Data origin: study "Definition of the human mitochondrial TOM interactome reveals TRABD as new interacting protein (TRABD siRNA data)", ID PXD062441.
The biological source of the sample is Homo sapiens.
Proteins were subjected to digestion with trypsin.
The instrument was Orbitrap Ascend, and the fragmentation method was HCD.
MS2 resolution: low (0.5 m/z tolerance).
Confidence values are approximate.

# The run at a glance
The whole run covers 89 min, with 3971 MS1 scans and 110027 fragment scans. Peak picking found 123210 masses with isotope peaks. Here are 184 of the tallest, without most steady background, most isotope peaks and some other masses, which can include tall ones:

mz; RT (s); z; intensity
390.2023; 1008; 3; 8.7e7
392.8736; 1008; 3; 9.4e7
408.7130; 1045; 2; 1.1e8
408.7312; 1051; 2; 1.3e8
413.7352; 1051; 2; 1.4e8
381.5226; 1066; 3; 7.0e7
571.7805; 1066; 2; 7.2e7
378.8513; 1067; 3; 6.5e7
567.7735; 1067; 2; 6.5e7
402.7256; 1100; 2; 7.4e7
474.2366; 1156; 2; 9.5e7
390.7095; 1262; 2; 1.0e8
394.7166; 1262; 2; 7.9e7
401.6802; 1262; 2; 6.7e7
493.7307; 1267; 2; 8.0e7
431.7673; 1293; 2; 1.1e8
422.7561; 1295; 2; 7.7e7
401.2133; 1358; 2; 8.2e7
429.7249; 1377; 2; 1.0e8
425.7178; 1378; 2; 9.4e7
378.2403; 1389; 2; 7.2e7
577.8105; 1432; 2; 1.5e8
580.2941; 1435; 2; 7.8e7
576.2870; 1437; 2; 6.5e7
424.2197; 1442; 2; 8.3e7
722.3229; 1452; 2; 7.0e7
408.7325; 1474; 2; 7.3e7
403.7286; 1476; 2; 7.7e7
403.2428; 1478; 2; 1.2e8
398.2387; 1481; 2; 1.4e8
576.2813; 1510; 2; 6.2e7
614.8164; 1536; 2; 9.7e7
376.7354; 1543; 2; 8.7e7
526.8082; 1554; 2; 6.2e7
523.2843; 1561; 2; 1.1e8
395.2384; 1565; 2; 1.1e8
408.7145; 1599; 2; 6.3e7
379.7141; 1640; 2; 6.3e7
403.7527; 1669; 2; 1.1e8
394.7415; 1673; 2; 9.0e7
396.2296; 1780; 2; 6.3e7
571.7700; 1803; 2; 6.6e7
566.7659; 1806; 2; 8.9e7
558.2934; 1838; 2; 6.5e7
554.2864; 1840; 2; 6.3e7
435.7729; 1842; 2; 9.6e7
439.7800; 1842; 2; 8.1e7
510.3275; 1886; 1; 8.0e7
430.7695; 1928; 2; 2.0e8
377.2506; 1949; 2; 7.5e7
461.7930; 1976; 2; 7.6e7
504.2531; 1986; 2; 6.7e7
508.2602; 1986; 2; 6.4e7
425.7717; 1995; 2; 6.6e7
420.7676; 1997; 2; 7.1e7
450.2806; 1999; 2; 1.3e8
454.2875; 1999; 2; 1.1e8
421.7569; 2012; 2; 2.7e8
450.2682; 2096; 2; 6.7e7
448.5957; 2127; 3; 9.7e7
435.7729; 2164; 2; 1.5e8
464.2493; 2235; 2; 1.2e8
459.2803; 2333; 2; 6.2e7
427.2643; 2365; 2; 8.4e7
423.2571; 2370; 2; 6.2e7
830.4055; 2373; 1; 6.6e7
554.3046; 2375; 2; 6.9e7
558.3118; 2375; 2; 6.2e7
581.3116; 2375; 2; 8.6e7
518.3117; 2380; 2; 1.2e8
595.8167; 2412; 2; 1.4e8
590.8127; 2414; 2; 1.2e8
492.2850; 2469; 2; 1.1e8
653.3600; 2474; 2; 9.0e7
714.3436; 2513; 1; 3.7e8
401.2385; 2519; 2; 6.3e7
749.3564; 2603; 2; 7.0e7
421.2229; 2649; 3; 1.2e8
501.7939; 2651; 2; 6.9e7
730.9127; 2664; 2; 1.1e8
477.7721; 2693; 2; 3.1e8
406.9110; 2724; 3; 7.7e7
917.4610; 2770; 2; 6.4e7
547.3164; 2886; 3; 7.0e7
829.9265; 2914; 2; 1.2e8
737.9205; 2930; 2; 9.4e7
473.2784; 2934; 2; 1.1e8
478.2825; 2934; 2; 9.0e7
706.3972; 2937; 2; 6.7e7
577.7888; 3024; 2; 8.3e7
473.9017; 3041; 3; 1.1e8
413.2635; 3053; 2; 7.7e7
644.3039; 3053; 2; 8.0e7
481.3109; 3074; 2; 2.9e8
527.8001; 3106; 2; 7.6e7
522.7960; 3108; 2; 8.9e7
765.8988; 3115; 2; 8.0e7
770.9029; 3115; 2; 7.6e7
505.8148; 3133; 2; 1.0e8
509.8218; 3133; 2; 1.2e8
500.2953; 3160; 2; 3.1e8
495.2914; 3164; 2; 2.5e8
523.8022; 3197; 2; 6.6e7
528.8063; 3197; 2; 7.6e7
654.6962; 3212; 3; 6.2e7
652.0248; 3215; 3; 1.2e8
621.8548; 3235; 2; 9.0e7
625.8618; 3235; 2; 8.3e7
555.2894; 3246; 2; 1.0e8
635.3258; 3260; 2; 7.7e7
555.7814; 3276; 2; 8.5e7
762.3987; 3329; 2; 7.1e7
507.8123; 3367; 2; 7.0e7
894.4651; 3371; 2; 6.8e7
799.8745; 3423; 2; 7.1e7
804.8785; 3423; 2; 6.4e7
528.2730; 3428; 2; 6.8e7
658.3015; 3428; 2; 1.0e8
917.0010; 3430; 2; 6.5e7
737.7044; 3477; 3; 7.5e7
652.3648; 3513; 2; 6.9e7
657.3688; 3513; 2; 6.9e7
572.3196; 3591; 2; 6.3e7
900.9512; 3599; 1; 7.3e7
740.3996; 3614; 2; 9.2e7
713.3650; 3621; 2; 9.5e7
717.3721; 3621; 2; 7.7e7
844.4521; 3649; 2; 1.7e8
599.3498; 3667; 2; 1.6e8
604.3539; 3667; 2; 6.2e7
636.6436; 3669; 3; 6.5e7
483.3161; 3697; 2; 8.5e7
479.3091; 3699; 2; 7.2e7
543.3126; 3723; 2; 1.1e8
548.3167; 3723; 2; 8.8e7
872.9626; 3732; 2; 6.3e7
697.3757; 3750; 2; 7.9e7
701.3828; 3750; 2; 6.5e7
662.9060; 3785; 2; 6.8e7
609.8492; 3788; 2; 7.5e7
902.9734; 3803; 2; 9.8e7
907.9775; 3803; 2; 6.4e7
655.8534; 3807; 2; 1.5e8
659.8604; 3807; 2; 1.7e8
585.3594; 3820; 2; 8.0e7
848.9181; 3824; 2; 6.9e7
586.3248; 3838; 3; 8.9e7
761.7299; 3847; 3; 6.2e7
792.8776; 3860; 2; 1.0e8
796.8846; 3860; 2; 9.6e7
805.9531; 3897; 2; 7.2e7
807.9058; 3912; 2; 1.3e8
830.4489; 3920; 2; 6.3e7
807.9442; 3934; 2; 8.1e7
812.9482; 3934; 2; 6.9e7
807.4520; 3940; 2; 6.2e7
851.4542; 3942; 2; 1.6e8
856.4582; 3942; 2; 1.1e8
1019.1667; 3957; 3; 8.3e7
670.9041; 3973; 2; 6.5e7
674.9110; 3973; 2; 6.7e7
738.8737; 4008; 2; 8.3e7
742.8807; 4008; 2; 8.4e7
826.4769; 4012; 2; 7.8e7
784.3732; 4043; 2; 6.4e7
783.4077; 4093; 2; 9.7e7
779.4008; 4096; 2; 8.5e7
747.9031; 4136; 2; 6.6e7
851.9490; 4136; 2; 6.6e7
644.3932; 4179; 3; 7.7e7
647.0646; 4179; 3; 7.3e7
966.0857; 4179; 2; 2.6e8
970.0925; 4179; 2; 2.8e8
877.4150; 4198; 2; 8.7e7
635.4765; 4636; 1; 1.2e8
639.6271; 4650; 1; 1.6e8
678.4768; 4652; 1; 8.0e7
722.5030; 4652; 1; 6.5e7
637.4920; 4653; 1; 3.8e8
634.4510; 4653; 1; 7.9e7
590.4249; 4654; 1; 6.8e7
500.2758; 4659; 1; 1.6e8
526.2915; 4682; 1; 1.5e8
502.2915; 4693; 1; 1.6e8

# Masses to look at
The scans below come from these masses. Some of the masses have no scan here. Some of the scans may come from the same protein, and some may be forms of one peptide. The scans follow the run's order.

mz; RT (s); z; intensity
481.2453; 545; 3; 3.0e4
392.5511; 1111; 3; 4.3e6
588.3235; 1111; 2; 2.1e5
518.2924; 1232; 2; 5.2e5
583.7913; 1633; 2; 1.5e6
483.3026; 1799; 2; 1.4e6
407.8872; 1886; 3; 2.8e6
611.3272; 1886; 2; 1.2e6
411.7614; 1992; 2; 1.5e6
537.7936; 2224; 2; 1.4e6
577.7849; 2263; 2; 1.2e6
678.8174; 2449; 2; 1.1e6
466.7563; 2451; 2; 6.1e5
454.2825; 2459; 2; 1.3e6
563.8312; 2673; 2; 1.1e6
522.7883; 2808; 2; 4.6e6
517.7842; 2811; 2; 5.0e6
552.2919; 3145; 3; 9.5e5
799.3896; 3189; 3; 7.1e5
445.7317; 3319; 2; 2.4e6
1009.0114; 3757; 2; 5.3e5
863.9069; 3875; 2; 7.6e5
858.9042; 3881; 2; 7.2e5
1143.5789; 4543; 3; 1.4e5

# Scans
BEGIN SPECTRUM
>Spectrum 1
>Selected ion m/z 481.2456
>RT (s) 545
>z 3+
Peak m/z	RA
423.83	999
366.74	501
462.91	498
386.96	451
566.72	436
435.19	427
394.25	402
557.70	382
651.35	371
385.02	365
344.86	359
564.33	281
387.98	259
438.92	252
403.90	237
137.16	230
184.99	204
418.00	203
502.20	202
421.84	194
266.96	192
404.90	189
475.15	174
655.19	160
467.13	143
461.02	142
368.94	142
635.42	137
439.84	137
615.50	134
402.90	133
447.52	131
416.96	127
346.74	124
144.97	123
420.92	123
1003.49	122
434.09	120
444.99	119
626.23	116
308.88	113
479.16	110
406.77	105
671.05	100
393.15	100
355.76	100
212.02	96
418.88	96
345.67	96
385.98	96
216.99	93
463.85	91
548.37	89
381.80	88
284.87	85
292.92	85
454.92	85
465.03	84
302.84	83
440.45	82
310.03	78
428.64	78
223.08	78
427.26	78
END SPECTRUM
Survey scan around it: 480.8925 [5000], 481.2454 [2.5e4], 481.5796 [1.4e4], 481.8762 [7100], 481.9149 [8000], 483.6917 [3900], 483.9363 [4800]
Matched peaks: 184.99 y1; 435.19 y4; 564.33 y5; 651.35 y6; 394.25 y7++; 1003.49 y9; 502.20 y9++; 566.72 y10++; 635.42 y11++; 423.83 y11+++; 671.05 y12++; 655.19 b6; 144.97 a2
Call: TAHETDK(+8)SEGGK(+8)R(+10) (near certain, 99%)
Protein: Chromobox protein homolog 1 (CBX1, P83916)

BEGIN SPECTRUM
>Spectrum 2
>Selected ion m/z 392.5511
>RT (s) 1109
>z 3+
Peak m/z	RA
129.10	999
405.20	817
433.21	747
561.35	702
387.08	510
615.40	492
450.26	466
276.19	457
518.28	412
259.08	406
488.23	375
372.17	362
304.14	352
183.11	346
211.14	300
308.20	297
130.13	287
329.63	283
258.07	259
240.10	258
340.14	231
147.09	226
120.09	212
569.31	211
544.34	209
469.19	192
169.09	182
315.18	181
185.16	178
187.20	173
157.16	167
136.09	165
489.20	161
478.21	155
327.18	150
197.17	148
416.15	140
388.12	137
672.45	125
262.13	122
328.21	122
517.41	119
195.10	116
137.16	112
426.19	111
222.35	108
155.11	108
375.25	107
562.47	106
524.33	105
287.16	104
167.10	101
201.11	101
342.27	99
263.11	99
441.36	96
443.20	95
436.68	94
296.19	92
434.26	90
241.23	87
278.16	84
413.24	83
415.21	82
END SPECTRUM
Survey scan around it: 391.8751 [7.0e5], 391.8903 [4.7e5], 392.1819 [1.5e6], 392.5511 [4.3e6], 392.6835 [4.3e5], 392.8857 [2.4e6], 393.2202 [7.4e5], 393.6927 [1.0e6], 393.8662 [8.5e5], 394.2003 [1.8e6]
Matched peaks: 147.09 y1; 276.19 y2; 405.20 y3; 518.28 y4; 615.40 y5; 308.20 y5++; 372.17 y6++; 436.68 y7++; 304.14 b2; 433.21 b3; 561.35 b4; 329.63 b5++; 287.16 b2-NH3; 415.21 b3-H2O; 416.15 b3-NH3; 129.10 a1 or y1-H2O; 120.09 imm. F; 434.26 b3 M+1; 562.47 b4 M+1
Call: RFEKPLEEK (near certain, 99%)
Protein: SERPINE1 mRNA-binding protein 1 (SERBP1, Q8NC51)

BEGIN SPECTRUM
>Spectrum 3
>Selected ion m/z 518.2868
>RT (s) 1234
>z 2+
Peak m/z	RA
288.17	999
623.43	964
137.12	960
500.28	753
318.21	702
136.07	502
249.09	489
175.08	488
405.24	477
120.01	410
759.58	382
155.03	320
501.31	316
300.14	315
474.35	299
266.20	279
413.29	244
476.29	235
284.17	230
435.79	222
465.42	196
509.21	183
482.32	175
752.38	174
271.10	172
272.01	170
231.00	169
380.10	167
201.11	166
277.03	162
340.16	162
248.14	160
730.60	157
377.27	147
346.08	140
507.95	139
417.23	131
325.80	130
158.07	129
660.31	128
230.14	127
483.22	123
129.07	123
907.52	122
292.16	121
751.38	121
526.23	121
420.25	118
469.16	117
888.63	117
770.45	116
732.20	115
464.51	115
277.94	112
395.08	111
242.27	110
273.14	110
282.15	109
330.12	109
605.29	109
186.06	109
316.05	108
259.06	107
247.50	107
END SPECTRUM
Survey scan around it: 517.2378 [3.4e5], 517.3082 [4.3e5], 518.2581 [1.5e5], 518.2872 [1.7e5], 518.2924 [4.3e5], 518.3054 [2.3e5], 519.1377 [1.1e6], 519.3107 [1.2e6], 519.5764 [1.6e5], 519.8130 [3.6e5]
Matched peaks: 155.03 y1; 284.17 y2; 526.23 y4; 623.43 y5; 759.58 y6; 888.63 y7; 277.03 b2; 752.38 b6; 137.12 y1-H2O; 266.20 y2-H2O; 249.09 a2; 413.29 y3 or b3
Call: FEK(+8)PLEEK(+8) (near certain, 99%)
Protein: SERPINE1 mRNA-binding protein 1 (SERBP1, Q8NC51)

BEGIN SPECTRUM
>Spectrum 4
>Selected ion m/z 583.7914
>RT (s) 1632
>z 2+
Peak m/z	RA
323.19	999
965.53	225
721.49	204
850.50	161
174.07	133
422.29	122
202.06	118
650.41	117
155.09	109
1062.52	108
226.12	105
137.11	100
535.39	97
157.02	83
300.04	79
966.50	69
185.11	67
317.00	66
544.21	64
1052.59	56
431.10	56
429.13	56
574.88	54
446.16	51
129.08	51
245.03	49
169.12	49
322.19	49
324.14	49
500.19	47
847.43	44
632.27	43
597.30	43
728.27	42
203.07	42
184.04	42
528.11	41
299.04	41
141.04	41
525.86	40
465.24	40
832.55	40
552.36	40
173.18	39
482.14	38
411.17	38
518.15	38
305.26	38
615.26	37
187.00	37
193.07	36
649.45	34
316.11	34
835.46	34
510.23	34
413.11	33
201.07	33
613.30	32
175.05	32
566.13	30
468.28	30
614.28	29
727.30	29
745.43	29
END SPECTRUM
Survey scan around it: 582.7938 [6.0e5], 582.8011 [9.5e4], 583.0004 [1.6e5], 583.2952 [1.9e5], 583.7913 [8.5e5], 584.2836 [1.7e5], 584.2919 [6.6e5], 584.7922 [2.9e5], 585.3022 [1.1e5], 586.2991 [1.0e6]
Matched peaks: 155.09 y1; 226.12 y2; 323.19 y3; 422.29 y4; 535.39 y5; 650.41 y6; 721.49 y7; 850.50 y8; 965.53 y9; 1052.59 y10; 202.06 b2; 446.16 b4; 632.27 b6; 745.43 b7; 137.11 y1-H2O; 305.26 y3-H2O; 832.55 y8-H2O; 184.04 b2-H2O; 185.11 b2-NH3; 299.04 b3-H2O; 300.04 b3-NH3; 429.13 b4-NH3; 500.19 b5-NH3; 615.26 b6-NH3; 727.30 b7-H2O; 728.27 b7-NH3; 174.07 a2; 966.50 y9 M+1
Call: NSDEADLVPAK(+8) (near certain, 99%)
Protein: Chromobox protein homolog 1 (CBX1, P83916)

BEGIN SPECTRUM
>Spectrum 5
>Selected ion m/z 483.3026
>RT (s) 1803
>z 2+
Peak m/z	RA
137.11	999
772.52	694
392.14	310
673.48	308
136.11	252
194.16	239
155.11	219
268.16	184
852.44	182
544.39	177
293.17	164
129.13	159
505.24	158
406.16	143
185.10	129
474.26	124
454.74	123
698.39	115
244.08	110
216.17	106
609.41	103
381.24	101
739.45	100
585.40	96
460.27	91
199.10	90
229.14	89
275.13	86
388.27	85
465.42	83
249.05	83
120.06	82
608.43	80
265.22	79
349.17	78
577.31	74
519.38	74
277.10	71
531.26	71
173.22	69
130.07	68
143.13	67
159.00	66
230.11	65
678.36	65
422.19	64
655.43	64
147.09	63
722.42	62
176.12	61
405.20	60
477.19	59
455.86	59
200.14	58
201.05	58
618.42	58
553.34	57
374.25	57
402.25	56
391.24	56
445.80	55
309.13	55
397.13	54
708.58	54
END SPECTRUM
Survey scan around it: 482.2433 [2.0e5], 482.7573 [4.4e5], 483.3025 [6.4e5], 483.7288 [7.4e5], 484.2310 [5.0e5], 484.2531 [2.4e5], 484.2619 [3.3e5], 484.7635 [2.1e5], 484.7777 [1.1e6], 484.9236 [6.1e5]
Matched peaks: 155.11 y1; 268.16 y2; 381.24 y3; 544.39 y4; 673.48 y5; 772.52 y6; 454.74 y7++; 194.16 b2; 293.17 b3; 422.19 b4; 585.40 b5; 698.39 b6; 137.11 y1-H2O; 655.43 y5-H2O; 176.12 b2-H2O; 275.13 b3-H2O; 405.20 b4-NH3; 265.22 a3; 474.26 prec-H2O++; 136.11 imm. Y
Call: GK(+8)VEYLLK(+8) (near certain, 99%)
Protein: Chromobox protein homolog 1 (CBX1, P83916)

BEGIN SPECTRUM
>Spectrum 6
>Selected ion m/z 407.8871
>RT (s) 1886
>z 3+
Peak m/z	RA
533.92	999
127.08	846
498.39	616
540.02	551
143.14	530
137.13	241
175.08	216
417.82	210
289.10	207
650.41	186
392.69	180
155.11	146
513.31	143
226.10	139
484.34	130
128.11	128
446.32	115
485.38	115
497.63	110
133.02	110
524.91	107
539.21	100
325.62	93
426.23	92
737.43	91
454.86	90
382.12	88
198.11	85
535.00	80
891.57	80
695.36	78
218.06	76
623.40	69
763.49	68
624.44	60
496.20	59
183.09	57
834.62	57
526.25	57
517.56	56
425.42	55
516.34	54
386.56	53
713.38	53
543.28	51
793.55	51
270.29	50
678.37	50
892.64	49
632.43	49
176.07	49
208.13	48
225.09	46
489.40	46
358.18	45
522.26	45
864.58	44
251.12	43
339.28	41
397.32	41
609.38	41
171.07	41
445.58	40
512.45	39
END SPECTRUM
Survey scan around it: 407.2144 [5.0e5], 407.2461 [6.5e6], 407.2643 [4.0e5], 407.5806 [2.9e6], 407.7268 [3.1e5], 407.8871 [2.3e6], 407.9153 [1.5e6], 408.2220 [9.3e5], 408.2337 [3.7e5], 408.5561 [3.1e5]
Matched peaks: 155.11 y1; 226.10 y2; 339.28 y3; 426.23 y4; 513.31 y5; 650.41 y6; 325.62 y6++; 763.49 y7; 382.12 y7++; 834.62 y8; 417.82 y8++; 891.57 y9; 446.32 y9++; 526.25 y10++; 171.07 b2; 498.39 b10++; 533.92 b11++; 137.13 y1-H2O; 208.13 y2-H2O; 143.14 a2; 892.64 y9 M+1
Call: GLC(cam)GAIHSSIAK(+8) (near certain, 99%)
Protein: ATP synthase F(1) complex subunit gamma, mitochondrial (ATP5F1C, P36542)

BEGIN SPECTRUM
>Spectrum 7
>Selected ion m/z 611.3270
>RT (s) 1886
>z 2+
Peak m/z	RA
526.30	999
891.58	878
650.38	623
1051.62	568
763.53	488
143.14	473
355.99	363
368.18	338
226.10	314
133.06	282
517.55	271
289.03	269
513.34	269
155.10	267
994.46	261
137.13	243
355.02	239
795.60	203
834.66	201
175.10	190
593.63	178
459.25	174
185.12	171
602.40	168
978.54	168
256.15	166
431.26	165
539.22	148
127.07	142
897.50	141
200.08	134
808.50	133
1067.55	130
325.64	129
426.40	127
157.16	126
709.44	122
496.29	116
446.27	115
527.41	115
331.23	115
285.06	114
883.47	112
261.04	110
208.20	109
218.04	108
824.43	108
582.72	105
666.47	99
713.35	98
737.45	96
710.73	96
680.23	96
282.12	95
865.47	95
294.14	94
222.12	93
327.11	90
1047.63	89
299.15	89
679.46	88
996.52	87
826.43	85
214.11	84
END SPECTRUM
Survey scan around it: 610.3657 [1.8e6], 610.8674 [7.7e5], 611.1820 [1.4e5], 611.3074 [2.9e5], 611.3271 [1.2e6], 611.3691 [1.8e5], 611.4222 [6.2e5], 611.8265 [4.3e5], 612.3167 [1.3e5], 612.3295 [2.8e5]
Same neutral mass as scan 6, in a different charge state and at about the same time. Recurring here: that scan's y4, y5, y6, y7, y8, y9, y9++ and y10++.
Matched peaks: 155.10 y1; 226.10 y2; 426.40 y4; 513.34 y5; 650.38 y6; 763.53 y7; 834.66 y8; 891.58 y9; 446.27 y9++; 1051.62 y10; 526.30 y10++; 331.23 b3; 459.25 b5; 709.44 b7; 883.47 b9; 996.52 b10; 1067.55 b11; 137.13 y1-H2O; 208.20 y2-H2O; 496.29 y5-NH3; 865.47 b9-H2O; 978.54 b10-H2O; 143.14 a2; 431.26 a5; 602.40 prec-H2O++
Call: GLC(cam)GAIHSSIAK(+8) (near certain, 99%)
Protein: ATP synthase F(1) complex subunit gamma, mitochondrial (ATP5F1C, P36542)

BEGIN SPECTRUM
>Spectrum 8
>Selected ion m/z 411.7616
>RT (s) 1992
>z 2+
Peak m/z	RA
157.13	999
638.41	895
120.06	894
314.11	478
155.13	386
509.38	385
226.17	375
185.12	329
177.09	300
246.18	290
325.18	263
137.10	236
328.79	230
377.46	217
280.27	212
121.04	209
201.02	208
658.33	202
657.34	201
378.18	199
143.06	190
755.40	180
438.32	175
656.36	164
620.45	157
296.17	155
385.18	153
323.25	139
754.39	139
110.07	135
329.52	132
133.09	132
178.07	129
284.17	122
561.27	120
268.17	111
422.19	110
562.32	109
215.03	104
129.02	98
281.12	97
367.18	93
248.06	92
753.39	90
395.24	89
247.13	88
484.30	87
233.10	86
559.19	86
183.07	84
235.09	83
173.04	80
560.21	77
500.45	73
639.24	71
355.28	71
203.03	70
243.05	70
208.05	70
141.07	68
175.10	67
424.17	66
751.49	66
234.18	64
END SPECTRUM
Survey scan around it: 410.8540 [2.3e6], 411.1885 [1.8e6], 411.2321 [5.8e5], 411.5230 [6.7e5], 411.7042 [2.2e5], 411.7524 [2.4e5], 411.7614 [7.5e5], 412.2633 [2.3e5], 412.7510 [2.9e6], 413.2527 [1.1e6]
Matched peaks: 155.13 y1; 226.17 y2; 325.18 y3; 438.32 y4; 509.38 y5; 638.41 y6; 751.49 y7; 185.12 b2; 314.11 b3; 385.18 b4; 137.10 y1-H2O; 296.17 b3-H2O; 367.18 b4-H2O; 157.13 a2; 639.24 y6 M+1
Call: ALEALVAK(+8) (near certain, 99%)
Protein: Aldo-keto reductase family 1 member A1 (AKR1A1, P14550)

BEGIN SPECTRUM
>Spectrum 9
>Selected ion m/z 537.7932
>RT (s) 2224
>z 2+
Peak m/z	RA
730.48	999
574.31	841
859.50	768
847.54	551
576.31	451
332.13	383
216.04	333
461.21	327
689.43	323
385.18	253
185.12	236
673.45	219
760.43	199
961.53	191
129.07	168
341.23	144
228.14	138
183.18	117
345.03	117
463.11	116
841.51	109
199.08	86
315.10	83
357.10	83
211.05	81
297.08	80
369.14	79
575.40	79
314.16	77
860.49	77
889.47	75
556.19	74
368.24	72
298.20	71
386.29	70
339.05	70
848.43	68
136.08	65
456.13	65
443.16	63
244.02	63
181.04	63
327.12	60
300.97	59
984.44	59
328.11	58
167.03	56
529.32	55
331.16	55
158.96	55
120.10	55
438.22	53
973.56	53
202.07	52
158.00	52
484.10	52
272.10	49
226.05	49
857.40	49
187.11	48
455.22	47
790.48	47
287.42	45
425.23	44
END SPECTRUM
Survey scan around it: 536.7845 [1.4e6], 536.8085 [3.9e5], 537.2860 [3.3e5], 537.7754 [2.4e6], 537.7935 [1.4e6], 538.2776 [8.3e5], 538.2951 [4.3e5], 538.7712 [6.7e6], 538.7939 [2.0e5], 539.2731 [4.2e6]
Matched peaks: 185.12 y1; 463.11 y3; 576.31 y4; 689.43 y5; 760.43 y6; 847.54 y7; 961.53 y8; 228.14 b2; 315.10 b3; 167.03 y1-H2O; 211.05 b2-NH3; 297.08 b3-H2O; 368.24 b4-H2O; 369.14 b4-NH3; 136.08 imm. Y; 848.43 y7 M+1
Call: LNSAIIYDR(+10) (near certain, 99%)
Protein: Ribonucleoside-diphosphate reductase large subunit (RRM1, P23921)

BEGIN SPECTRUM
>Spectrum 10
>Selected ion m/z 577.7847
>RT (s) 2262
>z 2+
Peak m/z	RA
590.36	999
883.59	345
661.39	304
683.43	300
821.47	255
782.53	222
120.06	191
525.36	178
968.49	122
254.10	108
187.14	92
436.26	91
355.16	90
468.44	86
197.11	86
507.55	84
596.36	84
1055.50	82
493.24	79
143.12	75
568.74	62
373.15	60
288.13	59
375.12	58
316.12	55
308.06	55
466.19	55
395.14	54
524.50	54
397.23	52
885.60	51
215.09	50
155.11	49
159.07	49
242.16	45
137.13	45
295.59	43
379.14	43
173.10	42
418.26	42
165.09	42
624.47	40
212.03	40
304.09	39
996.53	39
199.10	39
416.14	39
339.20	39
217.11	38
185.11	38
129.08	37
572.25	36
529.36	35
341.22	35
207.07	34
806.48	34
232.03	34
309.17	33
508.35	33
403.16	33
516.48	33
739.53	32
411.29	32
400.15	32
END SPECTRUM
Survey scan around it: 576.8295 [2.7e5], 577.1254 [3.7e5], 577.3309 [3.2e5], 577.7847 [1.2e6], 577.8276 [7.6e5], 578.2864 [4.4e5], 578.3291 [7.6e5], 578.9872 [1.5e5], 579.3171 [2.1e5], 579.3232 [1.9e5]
Matched peaks: 185.11 y1; 242.16 y2; 339.20 y3; 436.26 y4; 493.24 y5; 590.36 y6; 661.39 y7; 821.47 y8; 411.29 y8++; 968.49 y9; 1055.50 y10; 187.14 b2; 418.26 y4-H2O; 316.12 b3-H2O; 159.07 a2; 466.19 a4; 120.06 imm. F
Call: VSFC(cam)APGPPGR(+10) (near certain, 99%)
Protein: Ribonucleoprotein PTB-binding 1 (RAVER1, Q8IY67)

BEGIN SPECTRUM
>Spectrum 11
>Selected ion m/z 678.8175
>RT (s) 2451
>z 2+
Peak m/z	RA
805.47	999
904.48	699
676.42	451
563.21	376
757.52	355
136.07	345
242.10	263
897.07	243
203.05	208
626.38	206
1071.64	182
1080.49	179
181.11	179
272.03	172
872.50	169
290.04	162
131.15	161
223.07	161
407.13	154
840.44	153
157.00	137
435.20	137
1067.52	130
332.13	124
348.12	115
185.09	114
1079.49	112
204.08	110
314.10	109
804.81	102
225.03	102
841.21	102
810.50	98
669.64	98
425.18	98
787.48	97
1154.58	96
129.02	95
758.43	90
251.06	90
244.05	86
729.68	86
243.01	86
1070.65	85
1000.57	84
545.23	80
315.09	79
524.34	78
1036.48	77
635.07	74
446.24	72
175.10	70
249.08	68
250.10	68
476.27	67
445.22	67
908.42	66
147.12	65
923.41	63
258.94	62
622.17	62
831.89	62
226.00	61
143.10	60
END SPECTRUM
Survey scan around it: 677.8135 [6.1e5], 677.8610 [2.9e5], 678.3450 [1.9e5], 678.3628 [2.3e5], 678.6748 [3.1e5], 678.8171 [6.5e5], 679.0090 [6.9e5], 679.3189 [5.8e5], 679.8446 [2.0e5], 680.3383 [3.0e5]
Matched peaks: 185.09 y1; 348.12 y2; 476.27 y3; 563.21 y4; 676.42 y5; 805.47 y6; 904.48 y7; 1067.52 y8; 1154.58 y9; 203.05 b2; 290.04 b3; 545.23 y4-H2O; 272.03 b3-H2O; 435.20 b4-H2O; 175.10 a2; 425.18 a4; 669.64 prec-H2O++; 136.07 imm. Y
Call: SDSYVELSQYR(+10) (near certain, 99%)
Protein: Nuclear cap-binding protein subunit 2 (NCBP2, P52298)

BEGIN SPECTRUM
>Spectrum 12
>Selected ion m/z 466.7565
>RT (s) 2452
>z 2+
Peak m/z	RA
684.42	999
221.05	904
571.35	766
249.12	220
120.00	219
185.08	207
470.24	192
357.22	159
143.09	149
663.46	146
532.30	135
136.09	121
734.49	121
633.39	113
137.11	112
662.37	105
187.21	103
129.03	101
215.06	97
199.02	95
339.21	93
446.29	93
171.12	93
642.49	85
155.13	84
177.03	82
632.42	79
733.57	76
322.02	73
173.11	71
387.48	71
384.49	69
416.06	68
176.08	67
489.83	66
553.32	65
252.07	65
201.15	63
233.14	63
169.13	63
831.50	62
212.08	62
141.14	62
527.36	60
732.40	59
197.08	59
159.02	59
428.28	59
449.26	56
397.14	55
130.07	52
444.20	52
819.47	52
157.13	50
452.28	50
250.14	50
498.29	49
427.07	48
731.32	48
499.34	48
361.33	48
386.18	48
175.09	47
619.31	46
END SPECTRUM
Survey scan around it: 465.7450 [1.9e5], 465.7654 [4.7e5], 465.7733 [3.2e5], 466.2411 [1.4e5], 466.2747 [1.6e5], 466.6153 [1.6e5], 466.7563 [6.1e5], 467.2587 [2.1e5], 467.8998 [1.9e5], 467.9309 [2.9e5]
Matched peaks: 185.08 y1; 357.22 y3; 470.24 y4; 571.35 y5; 684.42 y6; 831.50 y7; 249.12 b2; 633.39 b6; 339.21 y3-H2O; 452.28 y4-H2O; 553.32 y5-H2O; 221.05 a2; 120.00 imm. F
Call: TFITIGDR(+10) (near certain, 99%)
Protein: Dual specificity mitogen-activated protein kinase kinase 3 (MAP2K3, P46734)

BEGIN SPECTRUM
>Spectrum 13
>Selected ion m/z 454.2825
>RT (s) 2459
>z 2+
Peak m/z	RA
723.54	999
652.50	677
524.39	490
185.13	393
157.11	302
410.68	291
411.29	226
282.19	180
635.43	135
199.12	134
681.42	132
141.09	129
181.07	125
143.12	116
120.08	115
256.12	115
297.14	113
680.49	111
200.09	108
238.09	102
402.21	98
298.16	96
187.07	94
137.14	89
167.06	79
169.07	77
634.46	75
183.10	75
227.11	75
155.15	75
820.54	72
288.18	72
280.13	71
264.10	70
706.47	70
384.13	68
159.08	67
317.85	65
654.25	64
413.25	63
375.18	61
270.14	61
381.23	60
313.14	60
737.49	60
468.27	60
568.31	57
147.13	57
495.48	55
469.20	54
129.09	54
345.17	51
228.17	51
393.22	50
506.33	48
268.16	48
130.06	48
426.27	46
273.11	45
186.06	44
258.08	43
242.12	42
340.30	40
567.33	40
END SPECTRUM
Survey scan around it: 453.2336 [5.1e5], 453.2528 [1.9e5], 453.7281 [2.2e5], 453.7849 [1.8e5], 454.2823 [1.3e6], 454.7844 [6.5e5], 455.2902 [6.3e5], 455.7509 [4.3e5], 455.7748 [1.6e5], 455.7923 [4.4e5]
Matched peaks: 411.29 y3; 524.39 y4; 652.50 y5; 723.54 y6; 820.54 y7; 256.12 b3; 384.13 b4; 634.46 y5-H2O; 635.43 y5-NH3; 238.09 b3-H2O; 157.11 a2; 185.13 y1 or b2
Call: SPAQILLR(+10) (very likely, 90%); alternatively SPAQILIR(+10) (long shot, 5%)
Protein: Aldo-keto reductase family 1 member A1 (AKR1A1, P14550) (or a close relative)

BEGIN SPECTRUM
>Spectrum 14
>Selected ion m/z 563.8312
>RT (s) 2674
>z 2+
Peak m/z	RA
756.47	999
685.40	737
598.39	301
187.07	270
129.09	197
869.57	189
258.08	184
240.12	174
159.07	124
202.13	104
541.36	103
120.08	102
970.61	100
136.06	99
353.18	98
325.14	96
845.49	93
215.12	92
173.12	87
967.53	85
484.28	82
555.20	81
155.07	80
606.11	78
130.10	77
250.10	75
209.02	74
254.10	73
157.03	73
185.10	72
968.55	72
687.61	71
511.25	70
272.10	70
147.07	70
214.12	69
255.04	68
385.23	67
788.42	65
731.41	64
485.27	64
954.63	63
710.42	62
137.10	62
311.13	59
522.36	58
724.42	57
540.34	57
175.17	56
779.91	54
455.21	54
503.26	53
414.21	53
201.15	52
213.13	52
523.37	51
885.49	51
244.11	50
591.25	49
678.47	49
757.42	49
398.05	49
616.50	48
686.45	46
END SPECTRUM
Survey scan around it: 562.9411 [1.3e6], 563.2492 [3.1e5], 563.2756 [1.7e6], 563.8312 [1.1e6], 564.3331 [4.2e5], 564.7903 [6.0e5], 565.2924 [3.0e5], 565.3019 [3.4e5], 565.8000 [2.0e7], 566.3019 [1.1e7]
Matched peaks: 175.17 y1; 272.10 y2; 385.23 y3; 484.28 y4; 541.36 y5; 598.39 y6; 685.40 y7; 756.47 y8; 869.57 y9; 970.61 y10; 258.08 b3; 254.10 y2-H2O; 240.12 b3-H2O; 353.18 b4-H2O; 511.25 b6-H2O; 724.42 b9-H2O; 129.09 a2; 414.21 a5; 686.45 y7 M+1; 757.42 y8 M+1
Call: GVTIASGGVLPR (near certain, 99%)
Protein: Core histone macro-H2A.2 (MACROH2A2, Q9P0M6)

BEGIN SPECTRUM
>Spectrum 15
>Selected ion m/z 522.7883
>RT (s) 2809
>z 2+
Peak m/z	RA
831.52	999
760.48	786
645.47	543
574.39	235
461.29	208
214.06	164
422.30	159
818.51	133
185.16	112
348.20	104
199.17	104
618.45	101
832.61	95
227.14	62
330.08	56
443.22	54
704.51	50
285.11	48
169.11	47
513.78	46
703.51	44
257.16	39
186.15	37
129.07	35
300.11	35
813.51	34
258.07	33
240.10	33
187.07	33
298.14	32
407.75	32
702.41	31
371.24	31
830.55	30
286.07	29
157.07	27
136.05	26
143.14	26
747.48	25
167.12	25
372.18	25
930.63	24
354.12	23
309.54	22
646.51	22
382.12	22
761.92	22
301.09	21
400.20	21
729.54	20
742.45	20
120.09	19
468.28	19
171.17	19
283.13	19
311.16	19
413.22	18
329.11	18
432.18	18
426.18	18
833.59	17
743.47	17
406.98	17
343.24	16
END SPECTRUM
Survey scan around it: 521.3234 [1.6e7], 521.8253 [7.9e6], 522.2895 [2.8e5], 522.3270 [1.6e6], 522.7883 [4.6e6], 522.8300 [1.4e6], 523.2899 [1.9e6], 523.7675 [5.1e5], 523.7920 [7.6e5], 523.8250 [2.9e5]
Matched peaks: 185.16 y1; 348.20 y2; 461.29 y3; 574.39 y4; 645.47 y5; 760.48 y6; 831.52 y7; 930.63 y8; 214.06 b3; 285.11 b4; 400.20 b5; 167.12 y1-H2O; 742.45 y6-H2O; 813.51 y7-H2O; 382.12 b5-H2O; 257.16 a4; 513.78 prec-H2O++; 136.05 imm. Y; 646.51 y5 M+1; 832.61 y7 M+1
Call: GGVADALLYR(+10) (near certain, 99%)
Protein: Cytochrome c oxidase subunit 7A2, mitochondrial (COX7A2, P14406)

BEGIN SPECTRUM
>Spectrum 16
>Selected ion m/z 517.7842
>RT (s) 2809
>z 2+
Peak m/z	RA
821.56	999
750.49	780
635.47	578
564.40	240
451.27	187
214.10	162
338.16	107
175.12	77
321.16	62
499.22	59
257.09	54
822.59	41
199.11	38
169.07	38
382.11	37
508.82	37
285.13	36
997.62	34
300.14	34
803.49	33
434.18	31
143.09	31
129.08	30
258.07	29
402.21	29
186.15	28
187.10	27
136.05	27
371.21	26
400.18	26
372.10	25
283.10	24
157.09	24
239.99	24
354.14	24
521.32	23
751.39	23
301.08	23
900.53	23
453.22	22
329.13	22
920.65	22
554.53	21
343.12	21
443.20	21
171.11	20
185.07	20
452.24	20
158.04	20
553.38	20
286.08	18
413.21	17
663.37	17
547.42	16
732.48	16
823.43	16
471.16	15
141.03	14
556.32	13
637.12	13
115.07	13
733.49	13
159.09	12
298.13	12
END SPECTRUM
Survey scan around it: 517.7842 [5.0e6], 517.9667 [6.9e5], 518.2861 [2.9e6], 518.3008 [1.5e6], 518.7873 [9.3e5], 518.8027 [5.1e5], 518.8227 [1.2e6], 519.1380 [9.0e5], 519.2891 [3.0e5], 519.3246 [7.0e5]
Against scan 15, the neutral mass is about 10.01 Da lighter. Shared peaks include scan 15's b3, b4 and b5. Moved by the same mass: scan 15's y1 to 175.12, y2 to 338.16, y3 to 451.27, y4 to 564.40, y5 to 635.47.
Matched peaks: 175.12 y1; 338.16 y2; 451.27 y3; 564.40 y4; 635.47 y5; 750.49 y6; 821.56 y7; 920.65 y8; 115.07 b2; 214.10 b3; 285.13 b4; 400.18 b5; 157.09 y1-H2O; 321.16 y2-NH3; 434.18 y3-NH3; 803.49 y7-H2O; 382.11 b5-H2O; 453.22 b6-H2O; 186.15 a3; 257.09 a4; 443.20 a6; 508.82 prec-H2O++; 136.05 imm. Y; 452.24 y3 M+1; 751.39 y6 M+1; 822.59 y7 M+1
Call: GGVADALLYR (near certain, 99%)
Protein: Cytochrome c oxidase subunit 7A2, mitochondrial (COX7A2, P14406)

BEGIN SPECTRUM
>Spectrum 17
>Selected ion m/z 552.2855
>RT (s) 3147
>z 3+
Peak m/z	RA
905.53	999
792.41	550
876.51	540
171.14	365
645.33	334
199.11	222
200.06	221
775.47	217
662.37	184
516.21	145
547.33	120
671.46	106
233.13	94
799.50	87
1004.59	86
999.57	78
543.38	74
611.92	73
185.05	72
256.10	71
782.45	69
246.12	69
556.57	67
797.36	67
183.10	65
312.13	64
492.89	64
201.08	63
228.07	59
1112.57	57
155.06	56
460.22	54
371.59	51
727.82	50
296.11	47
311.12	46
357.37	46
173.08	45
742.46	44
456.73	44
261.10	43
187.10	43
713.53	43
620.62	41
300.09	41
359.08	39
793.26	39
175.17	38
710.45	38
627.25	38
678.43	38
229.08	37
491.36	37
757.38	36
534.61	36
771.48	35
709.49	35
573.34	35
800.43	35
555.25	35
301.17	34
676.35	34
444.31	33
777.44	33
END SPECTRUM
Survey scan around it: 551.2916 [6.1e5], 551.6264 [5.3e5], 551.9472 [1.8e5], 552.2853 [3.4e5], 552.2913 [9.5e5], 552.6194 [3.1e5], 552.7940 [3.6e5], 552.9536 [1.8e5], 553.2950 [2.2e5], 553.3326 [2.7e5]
Matched peaks: 185.05 y1; 460.22 y4; 573.34 y5; 710.45 y6; 797.36 y7; 1112.57 y10; 671.46 y12++; 771.48 y14++; 543.38 b5; 555.25 y5-H2O; 662.37 y12-H2O++; 183.10 b2-H2O; 173.08 a2
Call: LSLTQSDISHIGSMR(+10) (near certain, 99%)
Protein: Core histone macro-H2A.2 (MACROH2A2, Q9P0M6)

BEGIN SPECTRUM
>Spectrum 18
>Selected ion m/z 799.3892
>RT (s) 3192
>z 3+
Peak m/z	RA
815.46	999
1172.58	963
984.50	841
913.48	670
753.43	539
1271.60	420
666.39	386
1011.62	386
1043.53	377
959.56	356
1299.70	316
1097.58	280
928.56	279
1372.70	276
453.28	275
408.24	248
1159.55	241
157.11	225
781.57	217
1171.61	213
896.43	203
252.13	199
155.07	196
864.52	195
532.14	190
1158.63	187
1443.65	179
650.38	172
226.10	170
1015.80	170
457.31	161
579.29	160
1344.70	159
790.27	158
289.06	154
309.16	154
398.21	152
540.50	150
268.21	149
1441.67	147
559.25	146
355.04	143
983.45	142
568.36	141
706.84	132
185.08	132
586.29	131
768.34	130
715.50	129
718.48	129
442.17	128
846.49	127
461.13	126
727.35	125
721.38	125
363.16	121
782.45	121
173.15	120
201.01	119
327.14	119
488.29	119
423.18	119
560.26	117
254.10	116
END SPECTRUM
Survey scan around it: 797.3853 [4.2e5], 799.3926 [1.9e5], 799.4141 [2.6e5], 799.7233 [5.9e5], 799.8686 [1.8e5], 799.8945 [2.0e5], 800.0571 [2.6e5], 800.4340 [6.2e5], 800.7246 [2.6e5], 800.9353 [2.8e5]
Matched peaks: 155.07 y1; 268.21 y2; 453.28 y4; 568.36 y5; 753.43 y7; 913.48 y8; 457.31 y8++; 984.50 y9; 1097.58 y10; 185.08 b2; 442.17 b5; 579.29 b6; 666.39 b7; 864.52 b9; 1011.62 b10; 1171.61 b11; 586.29 b11++; 1299.70 b12; 650.38 b12++; 706.84 b13++; 896.43 y8-NH3; 254.10 b3-H2O; 846.49 b9-H2O; 157.11 a2
Call: ALSAVHSPTFC(cam)QLAC(cam)GQDGQLK(+8) (near certain, 99%)
Protein: Ribonucleoprotein PTB-binding 1 (RAVER1, Q8IY67)

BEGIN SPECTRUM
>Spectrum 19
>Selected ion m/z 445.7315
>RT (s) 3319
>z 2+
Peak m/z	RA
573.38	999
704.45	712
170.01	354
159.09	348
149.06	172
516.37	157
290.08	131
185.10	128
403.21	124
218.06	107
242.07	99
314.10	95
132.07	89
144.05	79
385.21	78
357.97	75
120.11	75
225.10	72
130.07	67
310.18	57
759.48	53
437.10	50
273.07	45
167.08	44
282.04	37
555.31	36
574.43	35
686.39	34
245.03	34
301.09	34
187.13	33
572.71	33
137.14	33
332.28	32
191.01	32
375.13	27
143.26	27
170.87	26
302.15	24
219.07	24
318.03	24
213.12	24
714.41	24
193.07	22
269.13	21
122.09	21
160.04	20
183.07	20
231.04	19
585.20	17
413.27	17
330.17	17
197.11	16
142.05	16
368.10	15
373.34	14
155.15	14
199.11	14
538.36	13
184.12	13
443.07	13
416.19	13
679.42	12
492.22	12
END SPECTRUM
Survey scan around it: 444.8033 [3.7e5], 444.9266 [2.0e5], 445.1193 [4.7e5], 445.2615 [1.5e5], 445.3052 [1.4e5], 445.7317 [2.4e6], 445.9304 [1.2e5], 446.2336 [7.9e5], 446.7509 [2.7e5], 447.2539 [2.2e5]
Matched peaks: 185.10 y1; 332.28 y2; 403.21 y3; 516.37 y4; 573.38 y5; 704.45 y6; 375.13 b3; 314.10 y2-H2O; 686.39 y6-H2O; 290.08 a2; 120.11 imm. F; 574.43 y5 M+1
Call: WMGIAFR(+10) (near certain, 99%)
Protein: Heterogeneous nuclear ribonucleoprotein U-like protein 1 (HNRNPUL1, Q9BUJ2)

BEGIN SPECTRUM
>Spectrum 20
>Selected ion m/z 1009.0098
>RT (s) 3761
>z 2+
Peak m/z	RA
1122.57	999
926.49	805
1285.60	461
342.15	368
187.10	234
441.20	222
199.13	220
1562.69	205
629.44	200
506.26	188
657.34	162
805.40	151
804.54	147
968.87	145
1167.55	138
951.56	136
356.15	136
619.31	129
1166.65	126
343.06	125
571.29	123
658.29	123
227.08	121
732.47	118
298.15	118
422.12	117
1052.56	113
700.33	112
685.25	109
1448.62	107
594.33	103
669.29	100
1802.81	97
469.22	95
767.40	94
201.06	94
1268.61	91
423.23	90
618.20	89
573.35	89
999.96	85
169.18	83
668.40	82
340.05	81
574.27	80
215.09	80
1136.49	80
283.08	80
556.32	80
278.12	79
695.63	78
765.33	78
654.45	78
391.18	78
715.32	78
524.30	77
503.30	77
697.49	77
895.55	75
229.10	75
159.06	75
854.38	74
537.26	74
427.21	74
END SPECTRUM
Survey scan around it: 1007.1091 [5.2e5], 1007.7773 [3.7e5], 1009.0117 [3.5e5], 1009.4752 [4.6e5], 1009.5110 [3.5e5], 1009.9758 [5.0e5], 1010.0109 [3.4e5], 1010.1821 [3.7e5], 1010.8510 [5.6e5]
Matched peaks: 356.15 y3; 469.22 y4; 629.44 y5; 700.33 y6; 926.49 y8; 1122.57 y10; 1285.60 y11; 1448.62 y12; 1562.69 y13; 227.08 b2; 342.15 b3; 732.47 b6; 895.55 b7; 1268.61 y11-NH3; 715.32 b6-NH3; 199.13 a2; 427.21 a4; 999.96 prec-H2O++
Call: IIDINYYPVPEAC(cam)LSNK(+8) (near certain, 99%)
Protein: Ribonucleoside-diphosphate reductase large subunit (RRM1, P23921)

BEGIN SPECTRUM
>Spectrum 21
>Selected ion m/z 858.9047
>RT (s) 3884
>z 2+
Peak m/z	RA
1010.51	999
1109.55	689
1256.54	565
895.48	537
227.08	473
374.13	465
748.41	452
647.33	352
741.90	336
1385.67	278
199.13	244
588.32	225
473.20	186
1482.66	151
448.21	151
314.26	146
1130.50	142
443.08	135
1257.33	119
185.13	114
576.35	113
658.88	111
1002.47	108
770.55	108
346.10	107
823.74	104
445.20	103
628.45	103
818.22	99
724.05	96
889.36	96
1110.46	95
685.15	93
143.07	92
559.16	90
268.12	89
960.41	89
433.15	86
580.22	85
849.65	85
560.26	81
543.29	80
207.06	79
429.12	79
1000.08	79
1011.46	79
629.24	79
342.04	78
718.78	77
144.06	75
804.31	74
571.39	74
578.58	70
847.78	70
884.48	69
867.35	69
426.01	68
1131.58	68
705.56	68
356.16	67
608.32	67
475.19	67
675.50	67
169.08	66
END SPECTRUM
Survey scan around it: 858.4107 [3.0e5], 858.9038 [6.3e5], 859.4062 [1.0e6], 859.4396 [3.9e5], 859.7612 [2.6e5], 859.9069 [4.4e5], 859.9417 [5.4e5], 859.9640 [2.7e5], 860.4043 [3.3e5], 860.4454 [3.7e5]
Matched peaks: 448.21 y3; 576.35 y4; 647.33 y5; 748.41 y6; 895.48 y7; 1010.51 y8; 1109.55 y9; 1256.54 y10; 1385.67 y11; 1482.66 y12; 741.90 y12++; 608.32 b5; 314.26 b3-H2O; 443.08 b4-H2O; 804.31 b7-H2O; 207.06 a2; 433.15 a4; 580.22 a5; 1011.46 y8 M+1; 1110.46 y9 M+1
Call: FSPEFVDFTAQC(cam)LR (near certain, 99%)
Protein: Dual specificity mitogen-activated protein kinase kinase 3 (MAP2K3, P46734)

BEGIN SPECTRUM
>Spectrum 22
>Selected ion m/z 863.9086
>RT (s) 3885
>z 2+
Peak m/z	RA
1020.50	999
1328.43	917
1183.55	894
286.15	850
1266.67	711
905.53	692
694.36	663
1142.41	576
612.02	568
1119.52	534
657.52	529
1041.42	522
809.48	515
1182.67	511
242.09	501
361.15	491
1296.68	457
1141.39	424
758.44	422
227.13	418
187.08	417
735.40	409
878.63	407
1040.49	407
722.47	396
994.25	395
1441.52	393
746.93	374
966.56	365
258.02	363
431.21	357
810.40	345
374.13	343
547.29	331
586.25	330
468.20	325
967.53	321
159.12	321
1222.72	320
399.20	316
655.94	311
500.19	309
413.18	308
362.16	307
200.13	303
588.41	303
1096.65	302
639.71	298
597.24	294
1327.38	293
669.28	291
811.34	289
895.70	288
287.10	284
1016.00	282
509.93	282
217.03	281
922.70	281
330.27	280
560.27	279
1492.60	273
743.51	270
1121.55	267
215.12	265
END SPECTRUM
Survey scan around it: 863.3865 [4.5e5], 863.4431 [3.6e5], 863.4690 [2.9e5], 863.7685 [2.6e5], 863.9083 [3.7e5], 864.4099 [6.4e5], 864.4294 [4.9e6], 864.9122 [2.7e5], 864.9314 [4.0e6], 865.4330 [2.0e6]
Relative to scan 21, the neutral mass is about 10.01 Da heavier. Shifted by that mass: that scan's y4 to 586.25, y5 to 657.52, y6 to 758.44, y7 to 905.53, y8 to 1020.50.
Matched peaks: 586.25 y4; 657.52 y5; 758.44 y6; 905.53 y7; 1020.50 y8; 1119.52 y9; 560.27 y9++; 1266.67 y10; 1492.60 y12; 746.93 y12++; 217.03 b2-H2O
Call: FSPEFVDFTAQC(cam)LR(+10) (near certain, 99%)
Protein: Dual specificity mitogen-activated protein kinase kinase 3 (MAP2K3, P46734)

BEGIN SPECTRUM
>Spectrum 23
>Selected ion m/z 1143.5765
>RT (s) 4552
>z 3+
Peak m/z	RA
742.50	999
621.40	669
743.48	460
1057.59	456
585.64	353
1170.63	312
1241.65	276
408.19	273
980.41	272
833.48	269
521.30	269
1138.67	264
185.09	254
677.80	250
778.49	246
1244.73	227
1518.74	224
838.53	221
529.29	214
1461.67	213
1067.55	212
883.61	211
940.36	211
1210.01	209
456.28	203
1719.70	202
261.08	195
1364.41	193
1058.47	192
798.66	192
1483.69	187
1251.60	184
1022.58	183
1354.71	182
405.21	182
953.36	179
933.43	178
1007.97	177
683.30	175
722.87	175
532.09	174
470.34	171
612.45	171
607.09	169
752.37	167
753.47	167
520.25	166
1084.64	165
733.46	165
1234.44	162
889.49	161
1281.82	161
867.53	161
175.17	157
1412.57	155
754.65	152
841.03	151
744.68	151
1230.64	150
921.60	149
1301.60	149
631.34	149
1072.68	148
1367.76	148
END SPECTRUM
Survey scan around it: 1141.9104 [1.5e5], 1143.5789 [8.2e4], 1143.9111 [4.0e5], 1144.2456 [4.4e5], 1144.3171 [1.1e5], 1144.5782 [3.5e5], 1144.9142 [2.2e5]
Matched peaks: 261.08 y2; 408.19 y3; 521.30 y4; 778.49 y7; 1022.58 y9; 1461.67 y12; 1518.74 y13; 1719.70 y15; 1057.59 b10; 529.29 b10++; 1170.63 b11; 1241.65 b12; 621.40 b12++; 677.80 b13++; 1483.69 b14; 742.50 b14++; 889.49 y8-H2O; 585.64 b11++ or y10++; 1354.71 b13 or b25++; 1058.47 b10 M+1
Call: (cam)-KPPTFGDASVIALELLNSGYEFDEGSIIFNK (long shot, 30%)
Protein: ATP synthase F(1) complex subunit gamma, mitochondrial (ATP5F1C, P36542), if the peptide is right

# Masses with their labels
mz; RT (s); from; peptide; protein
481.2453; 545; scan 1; TAHETDK(+8)SEGGK(+8)R(+10); CBX1
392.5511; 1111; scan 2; RFEKPLEEK; SERBP1
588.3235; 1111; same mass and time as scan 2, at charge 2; RFEKPLEEK; SERBP1
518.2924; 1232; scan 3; FEK(+8)PLEEK(+8); SERBP1
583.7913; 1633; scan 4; NSDEADLVPAK(+8); CBX1
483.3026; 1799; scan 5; GK(+8)VEYLLK(+8); CBX1
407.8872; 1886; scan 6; GLC(cam)GAIHSSIAK(+8); ATP5F1C
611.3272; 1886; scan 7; GLC(cam)GAIHSSIAK(+8); ATP5F1C
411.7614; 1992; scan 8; ALEALVAK(+8); AKR1A1
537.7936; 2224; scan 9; LNSAIIYDR(+10); RRM1
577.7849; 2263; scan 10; VSFC(cam)APGPPGR(+10); RAVER1
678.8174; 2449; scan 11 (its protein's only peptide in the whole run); SDSYVELSQYR(+10); NCBP2 (rests on one peptide)
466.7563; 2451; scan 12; TFITIGDR(+10); MAP2K3
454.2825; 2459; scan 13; SPAQILLR(+10); AKR1A1 (or a close relative)
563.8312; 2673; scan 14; GVTIASGGVLPR; MACROH2A2
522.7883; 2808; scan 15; GGVADALLYR(+10); COX7A2
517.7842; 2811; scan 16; GGVADALLYR; COX7A2
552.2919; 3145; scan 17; LSLTQSDISHIGSMR(+10); MACROH2A2
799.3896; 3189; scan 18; ALSAVHSPTFC(cam)QLAC(cam)GQDGQLK(+8); RAVER1
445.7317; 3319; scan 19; WMGIAFR(+10); HNRNPUL1
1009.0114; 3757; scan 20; IIDINYYPVPEAC(cam)LSNK(+8); RRM1
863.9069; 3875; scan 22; FSPEFVDFTAQC(cam)LR(+10); MAP2K3
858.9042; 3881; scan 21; FSPEFVDFTAQC(cam)LR; MAP2K3
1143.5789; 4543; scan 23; (cam)-KPPTFGDASVIALELLNSGYEFDEGSIIFNK (only a guess); ATP5F1C, if the peptide is right

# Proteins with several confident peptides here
- Scans 1, 4 and 5: 3 peptides of Chromobox protein homolog 1 (CBX1, P83916). These scans cover residues 34-41, 73-85 and 140-150 of its 185 residues.
- Scans 2 and 3: 2 peptides of SERPINE1 mRNA-binding protein 1 (SERBP1, Q8NC51). These scans cover residues 137-145 of its 408 residues.
- Scans 8 and 13: 2 peptides of Aldo-keto reductase family 1 member A1 (AKR1A1, P14550). These scans cover residues 146-153 and 244-251 of its 325 residues. 1 of the peptides could also come from a close relative.
- Scans 9 and 20: 2 peptides of Ribonucleoside-diphosphate reductase large subunit (RRM1, P23921). These scans cover residues 131-139 and 480-496 of its 792 residues.
- Scans 10 and 18: 2 peptides of Ribonucleoprotein PTB-binding 1 (RAVER1, Q8IY67). These scans cover residues 241-262 and 294-304 of its 606 residues.
- Scans 12, 21 and 22: 2 peptides of Dual specificity mitogen-activated protein kinase kinase 3 (MAP2K3, P46734). These scans cover residues 48-55 and 294-307 of its 347 residues.
- Scans 14 and 17: 2 peptides of Core histone macro-H2A.2 (MACROH2A2, Q9P0M6). These scans cover residues 97-108 and 197-211 of its 372 residues.